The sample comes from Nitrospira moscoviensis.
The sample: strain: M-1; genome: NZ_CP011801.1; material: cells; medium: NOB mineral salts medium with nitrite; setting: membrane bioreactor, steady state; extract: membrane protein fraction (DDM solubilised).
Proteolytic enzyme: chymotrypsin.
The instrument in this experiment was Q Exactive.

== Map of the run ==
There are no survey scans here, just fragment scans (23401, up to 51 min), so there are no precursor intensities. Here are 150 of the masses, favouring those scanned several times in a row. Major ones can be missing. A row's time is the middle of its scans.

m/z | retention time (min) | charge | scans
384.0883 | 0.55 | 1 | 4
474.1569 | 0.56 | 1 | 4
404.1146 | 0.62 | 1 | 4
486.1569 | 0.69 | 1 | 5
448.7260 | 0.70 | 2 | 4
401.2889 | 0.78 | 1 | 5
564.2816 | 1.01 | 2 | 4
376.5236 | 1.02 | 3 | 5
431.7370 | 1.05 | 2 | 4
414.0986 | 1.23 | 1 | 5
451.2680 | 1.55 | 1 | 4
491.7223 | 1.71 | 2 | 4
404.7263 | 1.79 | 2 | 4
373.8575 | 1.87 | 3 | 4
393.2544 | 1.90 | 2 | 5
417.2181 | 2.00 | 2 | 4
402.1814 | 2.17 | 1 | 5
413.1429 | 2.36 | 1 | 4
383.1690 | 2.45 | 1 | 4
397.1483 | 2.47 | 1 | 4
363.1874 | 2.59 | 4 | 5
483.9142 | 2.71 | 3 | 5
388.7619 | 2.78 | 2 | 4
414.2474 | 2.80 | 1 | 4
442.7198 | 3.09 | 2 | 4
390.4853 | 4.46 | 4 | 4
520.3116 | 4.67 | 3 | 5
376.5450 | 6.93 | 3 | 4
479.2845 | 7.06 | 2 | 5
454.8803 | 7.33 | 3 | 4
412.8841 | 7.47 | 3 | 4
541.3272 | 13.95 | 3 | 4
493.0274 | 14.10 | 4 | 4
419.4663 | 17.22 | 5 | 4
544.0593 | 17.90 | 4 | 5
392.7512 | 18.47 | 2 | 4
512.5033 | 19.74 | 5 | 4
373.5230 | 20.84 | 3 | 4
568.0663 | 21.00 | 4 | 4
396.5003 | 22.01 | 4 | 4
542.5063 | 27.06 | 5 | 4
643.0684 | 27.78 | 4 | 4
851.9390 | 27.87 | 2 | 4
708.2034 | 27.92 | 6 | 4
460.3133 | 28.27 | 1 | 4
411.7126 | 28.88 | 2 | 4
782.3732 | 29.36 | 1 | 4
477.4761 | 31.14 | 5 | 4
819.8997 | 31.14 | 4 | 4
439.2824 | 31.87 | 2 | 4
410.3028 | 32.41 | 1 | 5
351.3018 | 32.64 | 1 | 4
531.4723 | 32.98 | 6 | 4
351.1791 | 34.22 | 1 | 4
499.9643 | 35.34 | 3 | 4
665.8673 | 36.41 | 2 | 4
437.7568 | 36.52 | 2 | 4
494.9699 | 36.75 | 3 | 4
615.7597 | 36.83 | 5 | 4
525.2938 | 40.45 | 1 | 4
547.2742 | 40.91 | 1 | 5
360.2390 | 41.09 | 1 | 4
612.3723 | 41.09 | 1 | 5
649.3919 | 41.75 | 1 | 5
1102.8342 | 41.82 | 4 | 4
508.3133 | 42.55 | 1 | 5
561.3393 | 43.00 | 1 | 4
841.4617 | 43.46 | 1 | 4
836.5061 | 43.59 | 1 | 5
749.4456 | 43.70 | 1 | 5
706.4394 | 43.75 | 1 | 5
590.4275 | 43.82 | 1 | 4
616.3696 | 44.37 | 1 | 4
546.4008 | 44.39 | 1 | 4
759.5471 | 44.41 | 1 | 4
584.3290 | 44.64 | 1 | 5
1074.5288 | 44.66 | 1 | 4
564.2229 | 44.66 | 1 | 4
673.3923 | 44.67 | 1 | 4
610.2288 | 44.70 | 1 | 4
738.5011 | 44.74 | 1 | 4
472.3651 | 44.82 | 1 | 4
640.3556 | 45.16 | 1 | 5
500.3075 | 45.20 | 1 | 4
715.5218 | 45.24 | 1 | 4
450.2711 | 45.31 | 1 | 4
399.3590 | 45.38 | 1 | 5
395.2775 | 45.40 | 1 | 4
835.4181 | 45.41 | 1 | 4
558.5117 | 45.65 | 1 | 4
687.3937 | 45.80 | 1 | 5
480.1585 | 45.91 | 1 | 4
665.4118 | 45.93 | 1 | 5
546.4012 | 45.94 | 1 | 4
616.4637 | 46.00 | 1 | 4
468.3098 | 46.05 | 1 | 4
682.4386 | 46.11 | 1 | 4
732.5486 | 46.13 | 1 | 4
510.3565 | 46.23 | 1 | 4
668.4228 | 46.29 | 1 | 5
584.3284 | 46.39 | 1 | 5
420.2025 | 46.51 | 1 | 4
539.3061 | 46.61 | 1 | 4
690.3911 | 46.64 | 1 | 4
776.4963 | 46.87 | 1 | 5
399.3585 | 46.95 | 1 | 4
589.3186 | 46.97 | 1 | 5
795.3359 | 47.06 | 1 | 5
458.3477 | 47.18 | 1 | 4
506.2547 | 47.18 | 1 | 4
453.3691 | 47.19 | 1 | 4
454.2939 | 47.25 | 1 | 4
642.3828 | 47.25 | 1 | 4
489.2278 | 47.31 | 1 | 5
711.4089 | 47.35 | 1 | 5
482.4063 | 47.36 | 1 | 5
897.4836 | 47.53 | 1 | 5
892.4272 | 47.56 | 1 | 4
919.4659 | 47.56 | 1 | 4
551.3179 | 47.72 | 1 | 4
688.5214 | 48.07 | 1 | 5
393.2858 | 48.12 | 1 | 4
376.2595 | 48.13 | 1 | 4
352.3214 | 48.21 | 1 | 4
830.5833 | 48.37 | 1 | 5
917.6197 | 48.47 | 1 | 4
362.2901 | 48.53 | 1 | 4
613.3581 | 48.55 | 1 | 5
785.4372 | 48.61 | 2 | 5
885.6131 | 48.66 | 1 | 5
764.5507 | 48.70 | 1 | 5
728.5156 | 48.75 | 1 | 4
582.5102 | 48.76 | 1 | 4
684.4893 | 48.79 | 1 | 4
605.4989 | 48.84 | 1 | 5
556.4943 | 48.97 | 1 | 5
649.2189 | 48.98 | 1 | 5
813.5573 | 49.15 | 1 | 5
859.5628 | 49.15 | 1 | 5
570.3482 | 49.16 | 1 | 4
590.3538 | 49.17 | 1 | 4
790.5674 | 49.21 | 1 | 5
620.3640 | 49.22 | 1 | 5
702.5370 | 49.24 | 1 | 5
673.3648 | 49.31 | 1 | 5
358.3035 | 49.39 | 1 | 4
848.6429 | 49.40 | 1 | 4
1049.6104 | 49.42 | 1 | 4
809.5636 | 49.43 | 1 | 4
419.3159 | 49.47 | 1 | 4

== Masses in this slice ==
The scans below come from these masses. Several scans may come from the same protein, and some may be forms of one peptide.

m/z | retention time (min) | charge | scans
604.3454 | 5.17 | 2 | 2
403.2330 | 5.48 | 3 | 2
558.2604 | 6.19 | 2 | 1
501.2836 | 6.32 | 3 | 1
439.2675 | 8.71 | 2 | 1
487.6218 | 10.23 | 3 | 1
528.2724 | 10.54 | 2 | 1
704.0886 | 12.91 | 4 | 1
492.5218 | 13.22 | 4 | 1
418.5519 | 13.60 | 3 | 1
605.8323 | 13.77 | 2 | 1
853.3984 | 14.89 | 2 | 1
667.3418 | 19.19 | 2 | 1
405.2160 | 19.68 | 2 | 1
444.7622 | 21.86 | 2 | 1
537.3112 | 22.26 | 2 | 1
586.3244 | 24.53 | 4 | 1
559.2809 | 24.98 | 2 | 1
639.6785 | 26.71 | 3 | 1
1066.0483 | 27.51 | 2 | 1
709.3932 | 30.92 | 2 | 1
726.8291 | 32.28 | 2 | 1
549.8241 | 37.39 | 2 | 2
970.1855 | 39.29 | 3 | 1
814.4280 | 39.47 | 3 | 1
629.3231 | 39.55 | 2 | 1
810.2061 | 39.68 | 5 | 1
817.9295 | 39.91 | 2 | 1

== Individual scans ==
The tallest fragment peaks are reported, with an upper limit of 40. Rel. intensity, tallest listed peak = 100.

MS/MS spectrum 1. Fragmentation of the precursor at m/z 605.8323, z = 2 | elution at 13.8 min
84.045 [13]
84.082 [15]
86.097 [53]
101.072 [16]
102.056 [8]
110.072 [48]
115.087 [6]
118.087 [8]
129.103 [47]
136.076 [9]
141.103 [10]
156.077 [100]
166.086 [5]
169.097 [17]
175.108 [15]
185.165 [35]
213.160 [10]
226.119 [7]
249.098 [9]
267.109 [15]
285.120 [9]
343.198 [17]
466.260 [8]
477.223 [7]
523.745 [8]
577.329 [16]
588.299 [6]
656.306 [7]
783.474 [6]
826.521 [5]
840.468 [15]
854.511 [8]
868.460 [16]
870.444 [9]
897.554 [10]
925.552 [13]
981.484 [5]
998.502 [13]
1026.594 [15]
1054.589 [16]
Fragment annotation: y(1) 118.087 | y(2) 175.108 | y(4) 343.198 | y(10) 870.444 | y(11) 998.502 | b(2) 213.160 | b(9) 868.460 | y(11)-NH3 981.484 | a(2) 185.165 | a(9) 840.468 | int GAP 226.119 | imm Q-NH3 84.045 | imm L/I 86.097 | imm Q 101.072
Best match: LVQADRGGAPAGV, highly likely, 90%
From: Putative Small-conductance mechanosensitive ion channel (NITMOv2_3885, A0A0K2GI23)

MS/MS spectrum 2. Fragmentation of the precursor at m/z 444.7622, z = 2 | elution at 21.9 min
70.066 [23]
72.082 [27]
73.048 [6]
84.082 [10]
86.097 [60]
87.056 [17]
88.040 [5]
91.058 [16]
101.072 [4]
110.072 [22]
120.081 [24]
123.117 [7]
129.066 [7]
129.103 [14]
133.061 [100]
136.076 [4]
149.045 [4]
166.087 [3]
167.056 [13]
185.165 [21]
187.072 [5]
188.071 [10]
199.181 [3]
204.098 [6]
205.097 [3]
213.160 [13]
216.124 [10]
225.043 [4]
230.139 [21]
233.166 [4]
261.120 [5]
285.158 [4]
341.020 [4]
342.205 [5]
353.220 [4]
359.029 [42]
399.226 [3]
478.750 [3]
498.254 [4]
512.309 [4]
Fragment annotation: no ion series assigned
Best match: unidentified

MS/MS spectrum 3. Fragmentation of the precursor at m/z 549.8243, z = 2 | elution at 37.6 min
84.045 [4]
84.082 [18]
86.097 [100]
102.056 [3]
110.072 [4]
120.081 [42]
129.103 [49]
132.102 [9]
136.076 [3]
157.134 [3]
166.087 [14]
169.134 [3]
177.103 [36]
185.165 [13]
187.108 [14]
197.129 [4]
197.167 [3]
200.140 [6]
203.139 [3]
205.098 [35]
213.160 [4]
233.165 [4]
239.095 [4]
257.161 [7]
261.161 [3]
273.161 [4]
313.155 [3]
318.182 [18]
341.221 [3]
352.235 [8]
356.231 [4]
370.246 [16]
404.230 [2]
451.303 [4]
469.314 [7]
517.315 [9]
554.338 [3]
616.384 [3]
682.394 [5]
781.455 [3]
Fragment annotation: y(1) 166.087 | y(2) 313.155 | y(4) 554.338 | y(6) 682.394 | y(7) 781.455 | b(2) 205.098 | b(3) 318.182 | a(2) 177.103 | int LV-CO 185.165 | int AK 200.140 | int LV 213.160 | int FL-CO 233.165 | int GAK 257.161 | int FL 261.161 | int LVGA 341.221 | int VGAK 356.231 | int GAKL 370.246 | imm K-NH3 84.082 | imm L/I 86.097 | imm F 120.081
Best match: GFLVGAKLFF, more likely than not, 80%

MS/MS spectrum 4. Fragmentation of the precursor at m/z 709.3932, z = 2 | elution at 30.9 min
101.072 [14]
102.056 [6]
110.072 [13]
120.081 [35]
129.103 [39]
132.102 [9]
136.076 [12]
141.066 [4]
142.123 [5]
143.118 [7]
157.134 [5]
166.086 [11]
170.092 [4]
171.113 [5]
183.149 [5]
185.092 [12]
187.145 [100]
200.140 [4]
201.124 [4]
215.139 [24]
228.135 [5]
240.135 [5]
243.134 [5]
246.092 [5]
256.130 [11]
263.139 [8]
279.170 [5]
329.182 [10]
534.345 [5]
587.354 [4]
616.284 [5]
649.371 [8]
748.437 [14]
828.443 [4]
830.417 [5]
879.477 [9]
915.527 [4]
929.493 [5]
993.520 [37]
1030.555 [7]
Fragment annotation: y(1) 132.102 | y(5) 587.354 | y(8) 915.527 | y(9) 1030.555 | y(2)-H2O 243.134 | b(2)-H2O 185.092 | b(3)-H2O 256.130 | imm Q 101.072 | imm E 102.056
Best match: TTALDQSIGRLEL isolated at M+1, highly likely, 90%
From: ABC-type transport system, ATPase component (NITMOv2_1175, A0A0K2G9F7)

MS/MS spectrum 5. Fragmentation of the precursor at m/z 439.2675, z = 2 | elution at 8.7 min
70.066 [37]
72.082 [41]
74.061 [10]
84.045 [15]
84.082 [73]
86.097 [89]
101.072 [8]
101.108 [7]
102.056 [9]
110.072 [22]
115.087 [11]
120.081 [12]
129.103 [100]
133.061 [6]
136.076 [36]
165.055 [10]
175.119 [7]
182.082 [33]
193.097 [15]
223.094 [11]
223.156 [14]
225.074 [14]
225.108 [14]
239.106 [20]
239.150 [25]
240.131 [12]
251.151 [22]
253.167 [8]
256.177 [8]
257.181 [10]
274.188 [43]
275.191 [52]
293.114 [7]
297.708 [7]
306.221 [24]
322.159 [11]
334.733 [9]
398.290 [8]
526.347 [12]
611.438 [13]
Fragment annotation: y(1) 182.082 | y(2) 239.106 | b(3) 398.290 | b(4) 526.347 | b(2)-NH3 253.167 | imm Q-NH3 84.045 | imm K-NH3 84.082 | imm L/I 86.097 | imm Q 101.072 | imm K 101.108 | imm Y 136.076
Best match: LRKQIGY, highly likely, 95%
From: Multidrug resistance ABC transporter ATP-binding and permease (NITMOv2_2407, A0A0K2GDZ0)

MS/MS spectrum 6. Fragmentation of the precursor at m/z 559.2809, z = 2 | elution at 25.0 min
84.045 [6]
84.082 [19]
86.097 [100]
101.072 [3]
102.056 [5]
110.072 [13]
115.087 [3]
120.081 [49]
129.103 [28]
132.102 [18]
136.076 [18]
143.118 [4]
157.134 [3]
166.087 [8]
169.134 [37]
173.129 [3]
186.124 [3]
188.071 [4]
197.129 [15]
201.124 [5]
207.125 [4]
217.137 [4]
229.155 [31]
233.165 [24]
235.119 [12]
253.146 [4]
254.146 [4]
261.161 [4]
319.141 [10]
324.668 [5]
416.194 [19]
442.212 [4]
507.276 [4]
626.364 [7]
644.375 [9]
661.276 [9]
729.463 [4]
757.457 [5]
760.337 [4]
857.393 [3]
Fragment annotation: y(2) 319.141 | y(3) 416.194 | y(5) 661.276 | y(6) 760.337 | y(7) 857.393 | b(2) 261.161 | a(2) 233.165 | int PV-CO 169.134 | int PV 197.129 | int PH-CO 207.125 | int PH 235.119 | int PVMN 442.212 | imm L/I 86.097 | imm H 110.072 | imm F 120.081 | imm Y 136.076
Best match: FLPVMNPHY, almost certain, 99%
From: Rhamnogalacturonan lyase domain-containing protein (NITMOv2_3655, A0A0K2GHF5)

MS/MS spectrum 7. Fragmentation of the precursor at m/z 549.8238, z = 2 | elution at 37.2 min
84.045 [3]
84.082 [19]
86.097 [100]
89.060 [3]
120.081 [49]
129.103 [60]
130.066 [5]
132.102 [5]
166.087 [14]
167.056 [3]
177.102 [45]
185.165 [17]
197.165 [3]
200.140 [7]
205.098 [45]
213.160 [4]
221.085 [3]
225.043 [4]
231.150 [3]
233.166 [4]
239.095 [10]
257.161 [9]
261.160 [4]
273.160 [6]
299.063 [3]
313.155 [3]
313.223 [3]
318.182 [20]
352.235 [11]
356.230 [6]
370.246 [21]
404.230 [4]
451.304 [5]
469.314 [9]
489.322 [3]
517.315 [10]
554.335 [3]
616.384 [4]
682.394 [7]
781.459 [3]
Fragment annotation: y(1) 166.087 | y(2) 313.155 | y(4) 554.335 | y(6) 682.394 | y(7) 781.459 | b(2) 205.098 | b(3) 318.182 | a(2) 177.102 | int LV-CO 185.165 | int AK 200.140 | int LV 213.160 | int FL-CO 233.166 | int GAK 257.161 | int FL 261.160 | int AKL 313.223 | int VGAK 356.230 | int GAKL 370.246 | imm K-NH3 84.082 | imm L/I 86.097 | imm F 120.081
Best match: GFLVGAKLFF, highly likely, 85%

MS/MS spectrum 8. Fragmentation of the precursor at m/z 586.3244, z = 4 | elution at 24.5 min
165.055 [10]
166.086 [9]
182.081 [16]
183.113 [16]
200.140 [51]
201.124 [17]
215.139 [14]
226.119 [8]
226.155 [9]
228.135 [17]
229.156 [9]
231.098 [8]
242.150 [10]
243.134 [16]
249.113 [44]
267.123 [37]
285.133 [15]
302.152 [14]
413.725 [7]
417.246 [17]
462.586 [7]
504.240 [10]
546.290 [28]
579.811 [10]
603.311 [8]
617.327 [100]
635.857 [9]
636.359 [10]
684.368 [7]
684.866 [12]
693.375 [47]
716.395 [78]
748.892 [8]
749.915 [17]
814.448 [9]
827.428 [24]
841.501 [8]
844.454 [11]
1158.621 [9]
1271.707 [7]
Fragment annotation: y(3) 417.246 | y(4) 546.290 | y(5) 617.327 | y(6) 716.395 | y(7) 844.454 | b(2) 228.135 | b(11)(2+) 635.857 | b(12)(2+) 693.375 | b(12)(3+) 462.586 | b(13)(2+) 749.915 | y(2)-H2O 243.134 | y(7)-NH3 827.428 | y(7)-H2O(2+) 413.725 | b(12)-H2O(2+) 684.368 | b(12)-NH3(2+) 684.866 | a(2) 200.140 | int TE 231.098 | int IQ 242.150 | b(11)(2+) isotope 636.359
Best match: NLDKTRIKTEADIQVAEREL, highly likely, 90%
From: Periplasmic heavy metal sensor (NITMOv2_3763, A0A0K2GH25)

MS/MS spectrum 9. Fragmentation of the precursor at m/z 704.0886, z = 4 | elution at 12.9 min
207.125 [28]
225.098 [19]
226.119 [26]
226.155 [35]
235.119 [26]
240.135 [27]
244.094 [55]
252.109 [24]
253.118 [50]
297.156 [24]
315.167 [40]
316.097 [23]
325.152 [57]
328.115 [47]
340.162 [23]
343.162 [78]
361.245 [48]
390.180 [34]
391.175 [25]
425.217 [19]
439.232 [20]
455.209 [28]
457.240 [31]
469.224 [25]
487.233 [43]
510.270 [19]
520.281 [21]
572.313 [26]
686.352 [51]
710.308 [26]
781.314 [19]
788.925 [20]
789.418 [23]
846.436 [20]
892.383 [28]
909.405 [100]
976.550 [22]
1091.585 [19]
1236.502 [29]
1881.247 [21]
Fragment annotation: y(2) 253.118 | y(3) 390.180 | y(4) 487.233 | y(14)(2+) 788.925 | y(15)(2+) 846.436 | b(8) 909.405 | b(8)(2+) 455.209 | b(11) 1236.502 | y(4)-H2O 469.224 | y(4)-H2O(2+) 235.119 | b(8)-NH3 892.383 | int KEG-H2O 297.156 | int KEG 315.167 | int VEN-H2O 325.152 | int DPD 328.115 | int VEN 343.162
Best match: KVENHDADPDDPKSKEGVLHNPHSF isolated at M+1, highly likely, 90%
From: Rhamnogalacturonan lyase domain-containing protein (NITMOv2_3655, A0A0K2GHF5)

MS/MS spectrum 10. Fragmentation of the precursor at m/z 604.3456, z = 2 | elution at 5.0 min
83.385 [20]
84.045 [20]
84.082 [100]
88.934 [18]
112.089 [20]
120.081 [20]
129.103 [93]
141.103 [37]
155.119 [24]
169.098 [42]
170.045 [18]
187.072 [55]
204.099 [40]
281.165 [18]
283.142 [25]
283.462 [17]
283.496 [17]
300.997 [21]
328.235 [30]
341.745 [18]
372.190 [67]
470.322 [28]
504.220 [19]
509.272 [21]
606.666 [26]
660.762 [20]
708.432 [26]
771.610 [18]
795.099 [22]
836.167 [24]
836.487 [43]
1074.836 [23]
Fragment annotation: y(2) 204.099 | y(4) 372.190 | b(3) 328.235 | b(7) 708.432 | y(2)-NH3 187.072 | int PAN 283.142 | int PPVSQ 509.272 | imm Q-NH3 84.045 | imm K-NH3 84.082
Best match: KKAPPVSQPANA, highly likely, 90%
From: HEAT repeat domain-containing protein (NITMOv2_1179, A0A0K2G9J4)

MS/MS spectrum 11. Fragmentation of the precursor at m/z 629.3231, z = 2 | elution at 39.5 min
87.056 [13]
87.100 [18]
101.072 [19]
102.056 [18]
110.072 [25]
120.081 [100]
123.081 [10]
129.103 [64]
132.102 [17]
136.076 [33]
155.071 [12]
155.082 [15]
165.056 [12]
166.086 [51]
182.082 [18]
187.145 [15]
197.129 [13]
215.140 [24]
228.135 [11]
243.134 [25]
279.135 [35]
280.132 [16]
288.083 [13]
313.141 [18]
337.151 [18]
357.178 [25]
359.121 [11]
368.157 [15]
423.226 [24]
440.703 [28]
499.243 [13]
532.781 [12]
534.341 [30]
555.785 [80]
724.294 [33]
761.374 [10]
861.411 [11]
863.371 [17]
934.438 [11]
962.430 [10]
Fragment annotation: no ion series assigned
Best match: no peptide assigned

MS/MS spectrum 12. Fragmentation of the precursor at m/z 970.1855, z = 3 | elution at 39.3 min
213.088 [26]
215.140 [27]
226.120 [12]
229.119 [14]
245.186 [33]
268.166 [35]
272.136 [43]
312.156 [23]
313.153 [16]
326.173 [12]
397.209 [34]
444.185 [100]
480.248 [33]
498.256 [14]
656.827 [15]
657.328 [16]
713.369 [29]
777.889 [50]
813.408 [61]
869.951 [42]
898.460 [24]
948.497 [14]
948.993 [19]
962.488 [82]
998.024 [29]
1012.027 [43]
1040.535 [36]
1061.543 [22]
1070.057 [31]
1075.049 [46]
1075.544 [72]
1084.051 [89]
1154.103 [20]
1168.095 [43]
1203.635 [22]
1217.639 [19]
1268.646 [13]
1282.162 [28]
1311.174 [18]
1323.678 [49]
Fragment annotation: y(2) 245.186 | b(2) 272.136 | b(4) 444.185 | b(11)(2+) 656.827 | b(12)(2+) 713.369 | b(13)(2+) 777.889 | b(14)(2+) 813.408 | b(15)(2+) 869.951 | b(16)(2+) 898.460 | b(17)(2+) 962.488 | b(18)(2+) 1012.027 | b(19)(2+) 1040.535 | b(20)(2+) 1084.051 | b(22)(2+) 1168.095 | b(23)(2+) 1217.639 | b(24)(2+) 1282.162 | b(20)-H2O(2+) 1075.049 | b(20)-NH3(2+) 1075.544 | b(25)-H2O(2+) 1323.678 | int TL 215.140 | int EV 229.119 | int PAV 268.166 | int GSPA 313.153 | int PAVE 397.209 | int PAVET 498.256 | b(11)(2+) isotope 657.328
Best match: RDGDWQVREVAIEALGQVGSPAVETLL, highly likely, 90%
From: HEAT repeat domain-containing protein (NITMOv2_1179, A0A0K2G9J4)

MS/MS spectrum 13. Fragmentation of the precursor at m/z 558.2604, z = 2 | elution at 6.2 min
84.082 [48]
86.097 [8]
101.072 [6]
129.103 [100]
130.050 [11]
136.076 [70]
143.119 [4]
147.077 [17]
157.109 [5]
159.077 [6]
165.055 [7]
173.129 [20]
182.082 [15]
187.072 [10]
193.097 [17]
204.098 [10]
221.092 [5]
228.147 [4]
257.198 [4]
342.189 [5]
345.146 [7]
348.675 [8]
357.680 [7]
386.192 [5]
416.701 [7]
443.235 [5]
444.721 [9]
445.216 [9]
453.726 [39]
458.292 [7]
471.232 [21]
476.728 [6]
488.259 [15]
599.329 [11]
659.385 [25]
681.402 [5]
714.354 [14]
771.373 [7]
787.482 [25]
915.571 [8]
Fragment annotation: y(1) 182.082 | y(2) 345.146 | b(4) 342.189 | b(5) 471.232 | b(6) 599.329 | b(7) 714.354 | b(7)(2+) 357.680 | b(8) 771.373 | b(8)(2+) 386.192 | b(7)-H2O(2+) 348.675 | a(5) 443.235 | imm K-NH3 84.082 | imm Y 136.076
Best match: RGGAEKDGYY, almost certain, 99%
From: Rhamnogalacturonan lyase domain-containing protein (NITMOv2_3655, A0A0K2GHF5)

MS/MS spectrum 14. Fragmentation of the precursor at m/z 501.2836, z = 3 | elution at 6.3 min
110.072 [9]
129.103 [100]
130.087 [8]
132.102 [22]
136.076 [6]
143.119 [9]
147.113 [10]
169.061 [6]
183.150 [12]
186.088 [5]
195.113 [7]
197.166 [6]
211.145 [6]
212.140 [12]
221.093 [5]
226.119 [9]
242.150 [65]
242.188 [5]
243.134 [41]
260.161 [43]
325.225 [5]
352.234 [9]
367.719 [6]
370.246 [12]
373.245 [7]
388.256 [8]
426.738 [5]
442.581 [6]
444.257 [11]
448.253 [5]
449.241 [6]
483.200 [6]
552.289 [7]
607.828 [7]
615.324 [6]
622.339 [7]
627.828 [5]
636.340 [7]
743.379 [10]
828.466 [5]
Fragment annotation: y(1) 132.102 | b(11)(2+) 636.340 | b(2)-H2O 226.119 | b(11)-NH3(2+) 627.828
Best match: KDKDENVRKSAVL, about even, 60%
From: HEAT repeat domain-containing protein (NITMOv2_1179, A0A0K2G9J4), if the peptide is right

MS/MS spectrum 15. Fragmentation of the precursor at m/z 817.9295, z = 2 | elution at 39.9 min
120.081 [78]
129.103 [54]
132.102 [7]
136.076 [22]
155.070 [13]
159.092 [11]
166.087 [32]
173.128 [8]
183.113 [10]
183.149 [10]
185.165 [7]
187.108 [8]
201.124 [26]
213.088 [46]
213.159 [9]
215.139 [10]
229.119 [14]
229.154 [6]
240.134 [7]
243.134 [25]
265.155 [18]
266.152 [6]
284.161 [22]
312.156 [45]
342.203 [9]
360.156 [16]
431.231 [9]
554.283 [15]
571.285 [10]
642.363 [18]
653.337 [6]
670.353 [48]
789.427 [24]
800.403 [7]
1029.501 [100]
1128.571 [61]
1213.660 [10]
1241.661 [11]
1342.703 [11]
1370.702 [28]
Fragment annotation: y(1) 166.087 | y(2) 265.155 | b(5) 571.285 | b(6) 670.353 | b(9) 1029.501 | b(10) 1128.571 | b(11) 1241.661 | b(12) 1370.702 | b(7)-NH3 800.403 | a(6) 642.363 | a(11) 1213.660 | a(12) 1342.703 | int LV-CO 185.165 | int EV-CO 201.124 | int PD 213.088 | int LV 213.159 | int EL-CO 215.139 | int EV 229.119 | int EL 243.134 | int PDV 312.156 | int ELV 342.203 | int FPD 360.156 | int PDVIE 554.283 | imm F 120.081
Best match: DRGELVFPDVIEVF, almost certain, 98%
From: Pyruvate:ferredoxin oxidoreductase gamma subunit (porC, A0A0K2G9G6)

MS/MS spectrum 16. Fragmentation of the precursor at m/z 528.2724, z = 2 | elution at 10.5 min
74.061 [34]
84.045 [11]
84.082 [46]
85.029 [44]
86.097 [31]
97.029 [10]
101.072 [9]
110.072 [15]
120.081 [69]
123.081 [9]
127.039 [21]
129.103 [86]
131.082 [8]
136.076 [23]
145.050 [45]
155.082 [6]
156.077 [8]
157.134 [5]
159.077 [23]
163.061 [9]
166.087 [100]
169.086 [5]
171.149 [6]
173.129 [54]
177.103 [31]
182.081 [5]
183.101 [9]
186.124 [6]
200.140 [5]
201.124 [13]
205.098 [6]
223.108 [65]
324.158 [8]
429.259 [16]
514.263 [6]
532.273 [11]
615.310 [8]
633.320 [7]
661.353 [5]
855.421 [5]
Fragment annotation: y(1) 166.087 | y(2) 223.108 | y(3) 324.158 | y(9) 855.421 | b(2) 201.124 | b(7) 661.353 | y(2)-H2O 205.098 | a(1) 74.061 | a(2) 173.129 | int SA-CO 131.082 | int SA 159.077 | int KG 186.124 | imm K-NH3 84.082 | imm F 120.081
Best match: TVKGSTSATGF, almost certain, 99%
From: Rhamnogalacturonan lyase domain-containing protein (NITMOv2_3655, A0A0K2GHF5)

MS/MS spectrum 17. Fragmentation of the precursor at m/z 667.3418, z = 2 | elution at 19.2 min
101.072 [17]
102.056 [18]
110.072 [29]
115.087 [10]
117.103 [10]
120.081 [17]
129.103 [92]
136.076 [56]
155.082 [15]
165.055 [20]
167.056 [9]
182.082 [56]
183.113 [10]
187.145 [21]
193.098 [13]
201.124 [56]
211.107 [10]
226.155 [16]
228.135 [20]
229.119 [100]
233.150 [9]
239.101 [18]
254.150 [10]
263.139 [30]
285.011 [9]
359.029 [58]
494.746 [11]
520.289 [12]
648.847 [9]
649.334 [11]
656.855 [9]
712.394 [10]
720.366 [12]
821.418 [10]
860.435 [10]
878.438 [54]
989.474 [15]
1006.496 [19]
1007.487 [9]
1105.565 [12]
Fragment annotation: y(2) 263.139 | y(4) 520.289 | y(5) 649.334 | y(6) 720.366 | y(7) 821.418 | y(8) 878.438 | y(9) 1006.496 | y(10) 1105.565 | b(2) 229.119 | y(8)-H2O 860.435 | y(9)-NH3 989.474 | y(9)-H2O(2+) 494.746 | b(2)-H2O 211.107 | a(2) 201.124 | int VQ 228.135 | imm Q 101.072 | imm E 102.056 | imm F 120.081
Best match: VEVQGTAERTPF, almost certain, 99%
From: Ribonuclease PH (rph, A0A0K2GCU8)

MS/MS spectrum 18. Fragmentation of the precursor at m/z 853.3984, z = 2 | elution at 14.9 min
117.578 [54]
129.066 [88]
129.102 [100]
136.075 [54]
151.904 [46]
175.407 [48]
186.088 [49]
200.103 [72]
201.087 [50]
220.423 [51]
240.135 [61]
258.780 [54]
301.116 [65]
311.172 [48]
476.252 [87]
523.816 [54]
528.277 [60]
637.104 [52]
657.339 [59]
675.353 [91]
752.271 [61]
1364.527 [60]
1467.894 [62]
Fragment annotation: no ion series assigned
Best match: no confident match

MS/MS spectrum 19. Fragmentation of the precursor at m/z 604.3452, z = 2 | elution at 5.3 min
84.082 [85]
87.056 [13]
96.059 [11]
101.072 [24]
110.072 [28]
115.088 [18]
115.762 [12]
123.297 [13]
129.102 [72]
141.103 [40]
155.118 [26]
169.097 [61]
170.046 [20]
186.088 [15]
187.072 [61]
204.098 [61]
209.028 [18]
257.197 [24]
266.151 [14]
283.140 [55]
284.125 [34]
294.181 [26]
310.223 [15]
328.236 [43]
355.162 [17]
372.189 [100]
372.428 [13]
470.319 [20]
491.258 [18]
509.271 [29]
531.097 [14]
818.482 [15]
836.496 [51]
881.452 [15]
Same precursor as scan 10 and at about the same time. The peaks in common include scan 10's b(3), y(2) and y(4).
Fragment annotation: y(2) 204.098 | y(4) 372.189 | b(2) 257.197 | b(3) 328.236 | b(8) 836.496 | y(2)-H2O 186.088 | y(2)-NH3 187.072 | y(4)-NH3 355.162 | b(3)-H2O 310.223 | b(8)-H2O 818.482 | int APP 266.151 | int PAN 283.140 | int PPV 294.181 | int PPVSQ 509.271 | imm K-NH3 84.082 | imm N 87.056 | imm Q 101.072
Best match: KKAPPVSQPANA, highly likely, 90%
From: HEAT repeat domain-containing protein (NITMOv2_1179, A0A0K2G9J4)

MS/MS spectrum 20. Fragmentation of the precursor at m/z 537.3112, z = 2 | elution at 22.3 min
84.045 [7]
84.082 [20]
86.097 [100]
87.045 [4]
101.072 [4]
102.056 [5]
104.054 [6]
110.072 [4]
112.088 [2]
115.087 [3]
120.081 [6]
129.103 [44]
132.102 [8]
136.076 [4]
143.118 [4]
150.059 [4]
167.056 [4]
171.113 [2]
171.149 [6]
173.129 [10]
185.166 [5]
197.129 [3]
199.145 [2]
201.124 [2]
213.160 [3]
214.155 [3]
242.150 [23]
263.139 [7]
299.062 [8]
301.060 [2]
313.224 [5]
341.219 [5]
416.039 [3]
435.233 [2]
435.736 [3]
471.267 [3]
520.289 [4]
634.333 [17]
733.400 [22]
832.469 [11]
Fragment annotation: y(2) 263.139 | y(4) 520.289 | y(5) 634.333 | y(6) 733.400 | y(7) 832.469 | b(3) 242.150 | b(4) 341.219 | a(2) 101.072 | a(3) 214.155 | a(4) 313.224 | int GI-CO 143.118 | int GI 171.113 | int VV-CO 171.149 | int IV-CO 185.166 | int VV 199.145 | int IV 213.160 | int VNTR 471.267 | imm L/I 86.097 | imm R-NH3 112.088 | imm F 120.081
Best match: AGIVVNTRPF, almost certain, 99%
From: Rhamnogalacturonan lyase domain-containing protein (NITMOv2_3655, A0A0K2GHF5)

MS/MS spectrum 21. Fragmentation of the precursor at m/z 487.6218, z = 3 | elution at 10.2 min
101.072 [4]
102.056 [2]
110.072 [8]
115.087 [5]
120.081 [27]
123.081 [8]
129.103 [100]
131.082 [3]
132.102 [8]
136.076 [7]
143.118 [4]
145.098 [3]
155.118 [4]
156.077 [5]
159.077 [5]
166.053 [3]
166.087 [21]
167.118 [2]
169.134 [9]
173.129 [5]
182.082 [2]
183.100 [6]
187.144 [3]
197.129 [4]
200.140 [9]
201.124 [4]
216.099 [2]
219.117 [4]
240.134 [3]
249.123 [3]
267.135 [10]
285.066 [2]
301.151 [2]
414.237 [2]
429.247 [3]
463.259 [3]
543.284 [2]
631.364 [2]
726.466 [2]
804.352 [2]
Fragment annotation: y(1) 166.087 | y(2) 267.135 | y(4) 463.259 | y(11)(2+) 631.364 | b(2) 200.140 | y(2)-H2O 249.123 | int KGD 301.151 | int GDKL 414.237 | int KKGD 429.247 | imm E 102.056 | imm F 120.081
Best match: AKKGDKLEKPVTF, highly likely, 90%
From: Rhamnogalacturonan lyase domain-containing protein (NITMOv2_3655, A0A0K2GHF5)

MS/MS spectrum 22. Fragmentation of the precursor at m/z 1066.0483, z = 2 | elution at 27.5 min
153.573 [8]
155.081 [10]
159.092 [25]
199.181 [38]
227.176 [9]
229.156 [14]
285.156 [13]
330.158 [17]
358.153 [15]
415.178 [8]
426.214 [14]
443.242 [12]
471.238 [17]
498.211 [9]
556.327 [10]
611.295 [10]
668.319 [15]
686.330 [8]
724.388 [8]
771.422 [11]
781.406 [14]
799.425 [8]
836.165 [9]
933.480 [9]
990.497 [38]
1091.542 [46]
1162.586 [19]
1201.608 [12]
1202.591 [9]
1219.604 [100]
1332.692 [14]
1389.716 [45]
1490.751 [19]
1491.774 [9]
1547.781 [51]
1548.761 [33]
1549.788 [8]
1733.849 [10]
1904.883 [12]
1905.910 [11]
Fragment annotation: y(10) 933.480 | y(11) 990.497 | y(12) 1091.542 | y(13) 1162.586 | y(14) 1219.604 | y(15) 1332.692 | y(16) 1389.716 | y(17) 1490.751 | y(18) 1547.781 | y(19) 1733.849 | y(22) 1904.883 | b(2) 227.176 | b(9) 799.425 | y(8)-H2O 771.422 | y(14)-H2O 1201.608 | y(14)-NH3 1202.591 | b(8)-H2O 724.388 | b(9)-H2O 781.406 | a(2) 199.181 | int IGGG 285.156 | int GGGW 358.153 | imm W 159.092
Best match: IIGGGWGTGIGATGGSSRANAGTL, highly likely, 90%
From: Uncharacterized protein (NITMOv2_4127, A0A0K2GI30)

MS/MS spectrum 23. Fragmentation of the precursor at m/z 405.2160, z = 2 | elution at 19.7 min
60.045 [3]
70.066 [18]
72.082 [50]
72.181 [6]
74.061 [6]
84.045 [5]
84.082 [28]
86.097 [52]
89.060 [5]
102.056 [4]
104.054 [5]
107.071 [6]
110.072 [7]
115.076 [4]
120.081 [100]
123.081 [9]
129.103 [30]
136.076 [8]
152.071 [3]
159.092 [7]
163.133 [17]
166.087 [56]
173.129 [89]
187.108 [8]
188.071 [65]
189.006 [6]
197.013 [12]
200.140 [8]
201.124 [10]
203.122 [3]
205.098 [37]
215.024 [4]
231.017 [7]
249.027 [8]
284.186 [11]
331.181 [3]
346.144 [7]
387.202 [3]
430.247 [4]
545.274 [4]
Fragment annotation: y(1) 166.087 | b(2) 200.140 | b(3) 331.181 | b(4) 430.247 | b(5) 545.274 | int MVD 346.144 | imm V 72.082 | imm K-NH3 84.082 | imm M 104.054 | imm F 120.081
Best match: AKMVDVF, more likely than not, 65%
From: Uncharacterized protein (NITMOv2_4221, A0A0K2GI29), if the peptide is right

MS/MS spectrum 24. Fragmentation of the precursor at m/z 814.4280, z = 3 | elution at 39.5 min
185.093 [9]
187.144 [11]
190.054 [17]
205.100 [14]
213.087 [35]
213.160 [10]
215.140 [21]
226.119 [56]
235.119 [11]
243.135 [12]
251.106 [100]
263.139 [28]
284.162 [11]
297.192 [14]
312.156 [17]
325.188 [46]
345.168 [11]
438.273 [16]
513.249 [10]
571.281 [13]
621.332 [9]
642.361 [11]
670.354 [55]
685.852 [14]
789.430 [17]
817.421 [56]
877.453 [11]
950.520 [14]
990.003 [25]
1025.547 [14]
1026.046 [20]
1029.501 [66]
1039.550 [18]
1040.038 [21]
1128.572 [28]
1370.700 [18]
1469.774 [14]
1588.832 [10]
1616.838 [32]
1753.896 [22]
Compared with scan 15, this peptide measures about 806.42 Da heavier. Shared peaks include that scan's b(5), b(6), b(9), b(10) and b(12).
Fragment annotation: y(2) 251.106 | b(5) 571.281 | b(6) 670.354 | b(7) 817.421 | b(9) 1029.501 | b(10) 1128.572 | b(11)(2+) 621.332 | b(12) 1370.700 | b(12)(2+) 685.852 | b(13) 1469.774 | b(14) 1616.838 | b(15) 1753.896 | b(15)(2+) 877.453 | b(17)(2+) 990.003 | b(18)(2+) 1039.550 | a(6) 642.361 | a(7) 789.430 | a(14) 1588.832 | int PD-CO 185.093 | int IT-CO 187.144 | int PD 213.087 | int LV 213.160 | int IT 215.140 | int PQ 226.119 | int HP 235.119 | int EL 243.135 | int PDV 312.156 | int PQV 325.188 | int PQVI 438.273 | int EVFH 513.249
Best match: DRGELVFPDVIEVFHPQVITM, almost certain, 99%
From: Pyruvate:ferredoxin oxidoreductase gamma subunit (porC, A0A0K2G9G6)

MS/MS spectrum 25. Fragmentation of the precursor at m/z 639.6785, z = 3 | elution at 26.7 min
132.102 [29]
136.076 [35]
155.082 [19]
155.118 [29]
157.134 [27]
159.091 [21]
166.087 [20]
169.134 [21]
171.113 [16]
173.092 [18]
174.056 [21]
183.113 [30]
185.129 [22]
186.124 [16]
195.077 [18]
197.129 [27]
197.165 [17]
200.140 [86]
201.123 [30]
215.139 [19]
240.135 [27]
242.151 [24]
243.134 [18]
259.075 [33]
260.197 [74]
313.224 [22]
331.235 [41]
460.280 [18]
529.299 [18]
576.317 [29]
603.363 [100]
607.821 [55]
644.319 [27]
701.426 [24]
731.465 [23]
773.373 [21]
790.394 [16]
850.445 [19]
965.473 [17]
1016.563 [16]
Fragment annotation: y(1) 132.102 | y(2) 260.197 | y(3) 331.235 | y(4) 460.280 | y(7) 701.426 | y(10) 1016.563 | b(2) 200.140 | b(3) 313.224 | b(5) 529.299 | b(6) 644.319 | b(7) 773.373 | y(16)-H2O(2+) 850.445 | b(2)-NH3 183.113 | int LGA 242.151
Best match: KALTDDEKSDLGAIEAKL, almost certain, 98%
From: Periplasmic heavy metal sensor (NITMOv2_3763, A0A0K2GH25)

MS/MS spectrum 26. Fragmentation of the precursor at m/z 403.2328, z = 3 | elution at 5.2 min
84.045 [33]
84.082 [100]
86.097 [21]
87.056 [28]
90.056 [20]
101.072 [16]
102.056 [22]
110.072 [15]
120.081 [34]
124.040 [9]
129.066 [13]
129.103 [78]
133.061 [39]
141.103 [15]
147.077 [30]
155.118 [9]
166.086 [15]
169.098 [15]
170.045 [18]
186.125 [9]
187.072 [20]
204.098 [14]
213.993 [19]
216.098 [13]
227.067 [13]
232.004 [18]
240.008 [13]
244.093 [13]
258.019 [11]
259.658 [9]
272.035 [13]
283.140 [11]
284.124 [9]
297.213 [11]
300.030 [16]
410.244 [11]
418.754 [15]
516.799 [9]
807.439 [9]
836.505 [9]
Fragment annotation: y(1) 90.056 | y(2) 204.098 | b(2)(2+) 129.103 | b(8) 836.505 | b(8)(2+) 418.754 | y(2)-NH3 187.072 | b(8)-NH3(2+) 410.244 | int PAN 283.140 | imm Q-NH3 84.045 | imm K-NH3 84.082 | imm N 87.056 | imm Q 101.072
Best match: KKAPPVSQPANA, highly likely, 90%
From: HEAT repeat domain-containing protein (NITMOv2_1179, A0A0K2G9J4)

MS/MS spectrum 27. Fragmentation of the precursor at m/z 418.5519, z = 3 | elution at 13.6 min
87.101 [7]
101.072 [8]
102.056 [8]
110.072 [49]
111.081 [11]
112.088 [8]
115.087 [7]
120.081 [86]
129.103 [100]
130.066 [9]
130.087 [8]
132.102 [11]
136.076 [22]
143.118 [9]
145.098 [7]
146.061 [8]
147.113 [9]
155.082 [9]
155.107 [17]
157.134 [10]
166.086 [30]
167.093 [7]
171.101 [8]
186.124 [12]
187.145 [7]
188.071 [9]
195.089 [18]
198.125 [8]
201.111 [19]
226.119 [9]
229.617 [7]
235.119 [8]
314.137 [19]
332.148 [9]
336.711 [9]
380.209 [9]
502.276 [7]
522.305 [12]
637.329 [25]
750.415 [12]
Fragment annotation: y(1) 166.086 | y(4) 522.305 | y(5) 637.329 | y(6) 750.415 | b(2) 195.089 | b(3) 332.148 | b(3)-H2O 314.137 | a(2) 167.093 | imm H 110.072 | imm R-NH3 112.088 | imm F 120.081
Best match: GHHTAIDRVTF, almost certain, 99%
From: ABC-type transport system, ATPase component (NITMOv2_1175, A0A0K2G9F7)

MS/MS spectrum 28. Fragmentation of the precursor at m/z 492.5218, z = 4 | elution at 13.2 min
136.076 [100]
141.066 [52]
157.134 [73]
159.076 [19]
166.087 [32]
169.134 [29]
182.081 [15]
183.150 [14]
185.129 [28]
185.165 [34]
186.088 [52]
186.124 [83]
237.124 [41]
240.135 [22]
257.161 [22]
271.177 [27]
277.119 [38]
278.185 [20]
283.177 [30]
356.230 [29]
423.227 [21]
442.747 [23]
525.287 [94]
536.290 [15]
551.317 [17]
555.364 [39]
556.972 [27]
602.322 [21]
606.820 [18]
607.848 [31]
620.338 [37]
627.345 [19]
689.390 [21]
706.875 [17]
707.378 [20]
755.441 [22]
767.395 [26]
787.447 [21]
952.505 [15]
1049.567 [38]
Fragment annotation: y(1) 166.087 | y(3) 423.227 | y(4) 551.317 | y(6) 767.395 | y(8) 952.505 | y(9) 1049.567 | y(9)(2+) 525.287 | y(10)(2+) 606.820 | y(12)(2+) 706.875 | y(15)(3+) 556.972 | b(3) 186.088 | b(9) 755.441 | y(2)-H2O 277.119 | int AGK 257.161 | int PGK 283.177 | int AGKV 356.230 | int PGKSEK 627.345 | imm Y 136.076 | y(12)(2+) isotope 707.378
Best match: GGAIAGKVTYPGKSEKKEF, almost certain, 99%
From: Rhamnogalacturonan lyase domain-containing protein (NITMOv2_3655, A0A0K2GHF5)

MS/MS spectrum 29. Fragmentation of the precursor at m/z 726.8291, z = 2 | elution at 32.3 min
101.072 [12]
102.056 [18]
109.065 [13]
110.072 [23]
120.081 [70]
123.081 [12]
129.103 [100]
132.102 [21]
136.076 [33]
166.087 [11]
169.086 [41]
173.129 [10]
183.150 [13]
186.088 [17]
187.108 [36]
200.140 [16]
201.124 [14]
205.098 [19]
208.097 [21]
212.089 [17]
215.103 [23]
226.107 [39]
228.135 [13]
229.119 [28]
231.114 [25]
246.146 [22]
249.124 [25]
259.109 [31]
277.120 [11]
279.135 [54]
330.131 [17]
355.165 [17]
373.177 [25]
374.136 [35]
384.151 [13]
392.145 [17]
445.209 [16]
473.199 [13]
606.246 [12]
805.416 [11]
Fragment annotation: y(1) 132.102 | y(2) 246.146 | b(2) 277.120 | b(3) 392.145 | b(5) 606.246 | y(2)-H2O 228.135 | y(2)-NH3 229.119 | b(2)-H2O 259.109 | b(3)-H2O 374.136 | a(1) 102.056 | a(2) 249.124 | int DVD 330.131 | imm F 120.081
Best match: EFDVDVTDGGTANL, highly likely, 90%
From: Rhamnogalacturonan lyase domain-containing protein (NITMOv2_3655, A0A0K2GHF5)

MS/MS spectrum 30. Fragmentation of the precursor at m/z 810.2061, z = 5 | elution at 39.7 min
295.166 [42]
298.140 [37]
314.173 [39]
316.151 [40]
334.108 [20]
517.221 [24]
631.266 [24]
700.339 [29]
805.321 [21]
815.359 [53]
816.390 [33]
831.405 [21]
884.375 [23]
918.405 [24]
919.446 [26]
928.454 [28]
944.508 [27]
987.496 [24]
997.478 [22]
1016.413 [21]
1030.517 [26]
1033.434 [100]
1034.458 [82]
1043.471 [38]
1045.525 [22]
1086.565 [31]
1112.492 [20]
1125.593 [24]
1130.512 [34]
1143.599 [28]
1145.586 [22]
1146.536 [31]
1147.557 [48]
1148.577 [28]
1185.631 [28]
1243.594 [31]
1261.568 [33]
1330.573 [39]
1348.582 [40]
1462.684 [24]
Fragment annotation: no ion series assigned
Best match: no confident match

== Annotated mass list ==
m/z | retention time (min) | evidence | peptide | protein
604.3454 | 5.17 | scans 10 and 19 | KKAPPVSQPANA | HEAT repeat domain-containing protein (A0A0K2G9J4)
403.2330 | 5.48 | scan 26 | KKAPPVSQPANA | HEAT repeat domain-containing protein (A0A0K2G9J4)
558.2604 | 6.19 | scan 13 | RGGAEKDGYY | Rhamnogalacturonan lyase domain-containing protein (A0A0K2GHF5)
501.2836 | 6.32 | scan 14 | KDKDENVRKSAVL (uncertain) | HEAT repeat domain-containing protein (A0A0K2G9J4), if the peptide is right
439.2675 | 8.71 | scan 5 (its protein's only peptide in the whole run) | LRKQIGY | Multidrug resistance ABC transporter ATP-binding and permease (A0A0K2GDZ0) (rests on one peptide)
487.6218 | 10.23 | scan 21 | AKKGDKLEKPVTF | Rhamnogalacturonan lyase domain-containing protein (A0A0K2GHF5)
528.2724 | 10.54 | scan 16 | TVKGSTSATGF | Rhamnogalacturonan lyase domain-containing protein (A0A0K2GHF5)
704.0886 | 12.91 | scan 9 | KVENHDADPDDPKSKEGVLHNPHSF isolated at M+1 | Rhamnogalacturonan lyase domain-containing protein (A0A0K2GHF5)
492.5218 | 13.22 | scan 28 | GGAIAGKVTYPGKSEKKEF | Rhamnogalacturonan lyase domain-containing protein (A0A0K2GHF5)
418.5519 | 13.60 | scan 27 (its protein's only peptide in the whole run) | GHHTAIDRVTF | ABC-type transport system, ATPase component (A0A0K2G9F7) (rests on one peptide)
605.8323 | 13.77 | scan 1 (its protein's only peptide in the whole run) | LVQADRGGAPAGV | Putative Small-conductance mechanosensitive ion channel (A0A0K2GI23) (rests on one peptide)
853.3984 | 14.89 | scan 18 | unknown | -
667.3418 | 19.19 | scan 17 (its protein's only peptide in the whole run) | VEVQGTAERTPF | rph (rests on one peptide)
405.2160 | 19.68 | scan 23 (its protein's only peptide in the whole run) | AKMVDVF (uncertain) | Uncharacterized protein (A0A0K2GI29), if the peptide is right (rests on one peptide)
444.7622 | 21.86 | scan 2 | unknown | -
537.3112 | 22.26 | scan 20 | AGIVVNTRPF | Rhamnogalacturonan lyase domain-containing protein (A0A0K2GHF5)
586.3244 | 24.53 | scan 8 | NLDKTRIKTEADIQVAEREL | Periplasmic heavy metal sensor (A0A0K2GH25)
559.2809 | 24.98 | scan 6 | FLPVMNPHY | Rhamnogalacturonan lyase domain-containing protein (A0A0K2GHF5)
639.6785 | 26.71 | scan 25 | KALTDDEKSDLGAIEAKL | Periplasmic heavy metal sensor (A0A0K2GH25)
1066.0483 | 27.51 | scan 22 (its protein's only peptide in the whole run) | IIGGGWGTGIGATGGSSRANAGTL | Uncharacterized protein (A0A0K2GI30) (rests on one peptide)
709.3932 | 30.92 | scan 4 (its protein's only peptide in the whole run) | TTALDQSIGRLEL isolated at M+1 | ABC-type transport system, ATPase component (A0A0K2G9F7) (rests on one peptide)
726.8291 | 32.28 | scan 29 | EFDVDVTDGGTANL | Rhamnogalacturonan lyase domain-containing protein (A0A0K2GHF5)
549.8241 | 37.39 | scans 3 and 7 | GFLVGAKLFF | -
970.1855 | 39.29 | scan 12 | RDGDWQVREVAIEALGQVGSPAVETLL | HEAT repeat domain-containing protein (A0A0K2G9J4)
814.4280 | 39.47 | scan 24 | DRGELVFPDVIEVFHPQVITM | porC
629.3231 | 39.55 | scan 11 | unknown | -
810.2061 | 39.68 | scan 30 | unknown | -
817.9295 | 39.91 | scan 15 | DRGELVFPDVIEVF | porC

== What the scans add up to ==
- Scans 4 and 27: 2 peptides of ABC-type transport system, ATPase component (NITMOv2_1175, A0A0K2G9F7). These scans cover residues 12-22 and 110-122 of its 331 residues.
- Scans 6, 9, 13, 16, 20, 21, 28 and 29: 8 peptides of Rhamnogalacturonan lyase domain-containing protein (NITMOv2_3655, A0A0K2GHF5). These scans cover residues 27-45, 118-163, 168-190, 204-212 and 247-260 of its 265 residues.
- Scans 8 and 25: 2 peptides of Periplasmic heavy metal sensor (NITMOv2_3763, A0A0K2GH25). These scans cover residues 88-125 of its 210 residues.
- Scans 10, 12, 19 and 26: 2 peptides of HEAT repeat domain-containing protein (NITMOv2_1179, A0A0K2G9J4). These scans cover residues 96-122 and 263-274 of its 274 residues. Scan 14 may belong here too.
- Scans 15 and 24: 2 peptides of Pyruvate:ferredoxin oxidoreductase gamma subunit (porC, A0A0K2G9G6). These scans cover residues 64-84 of its 235 residues.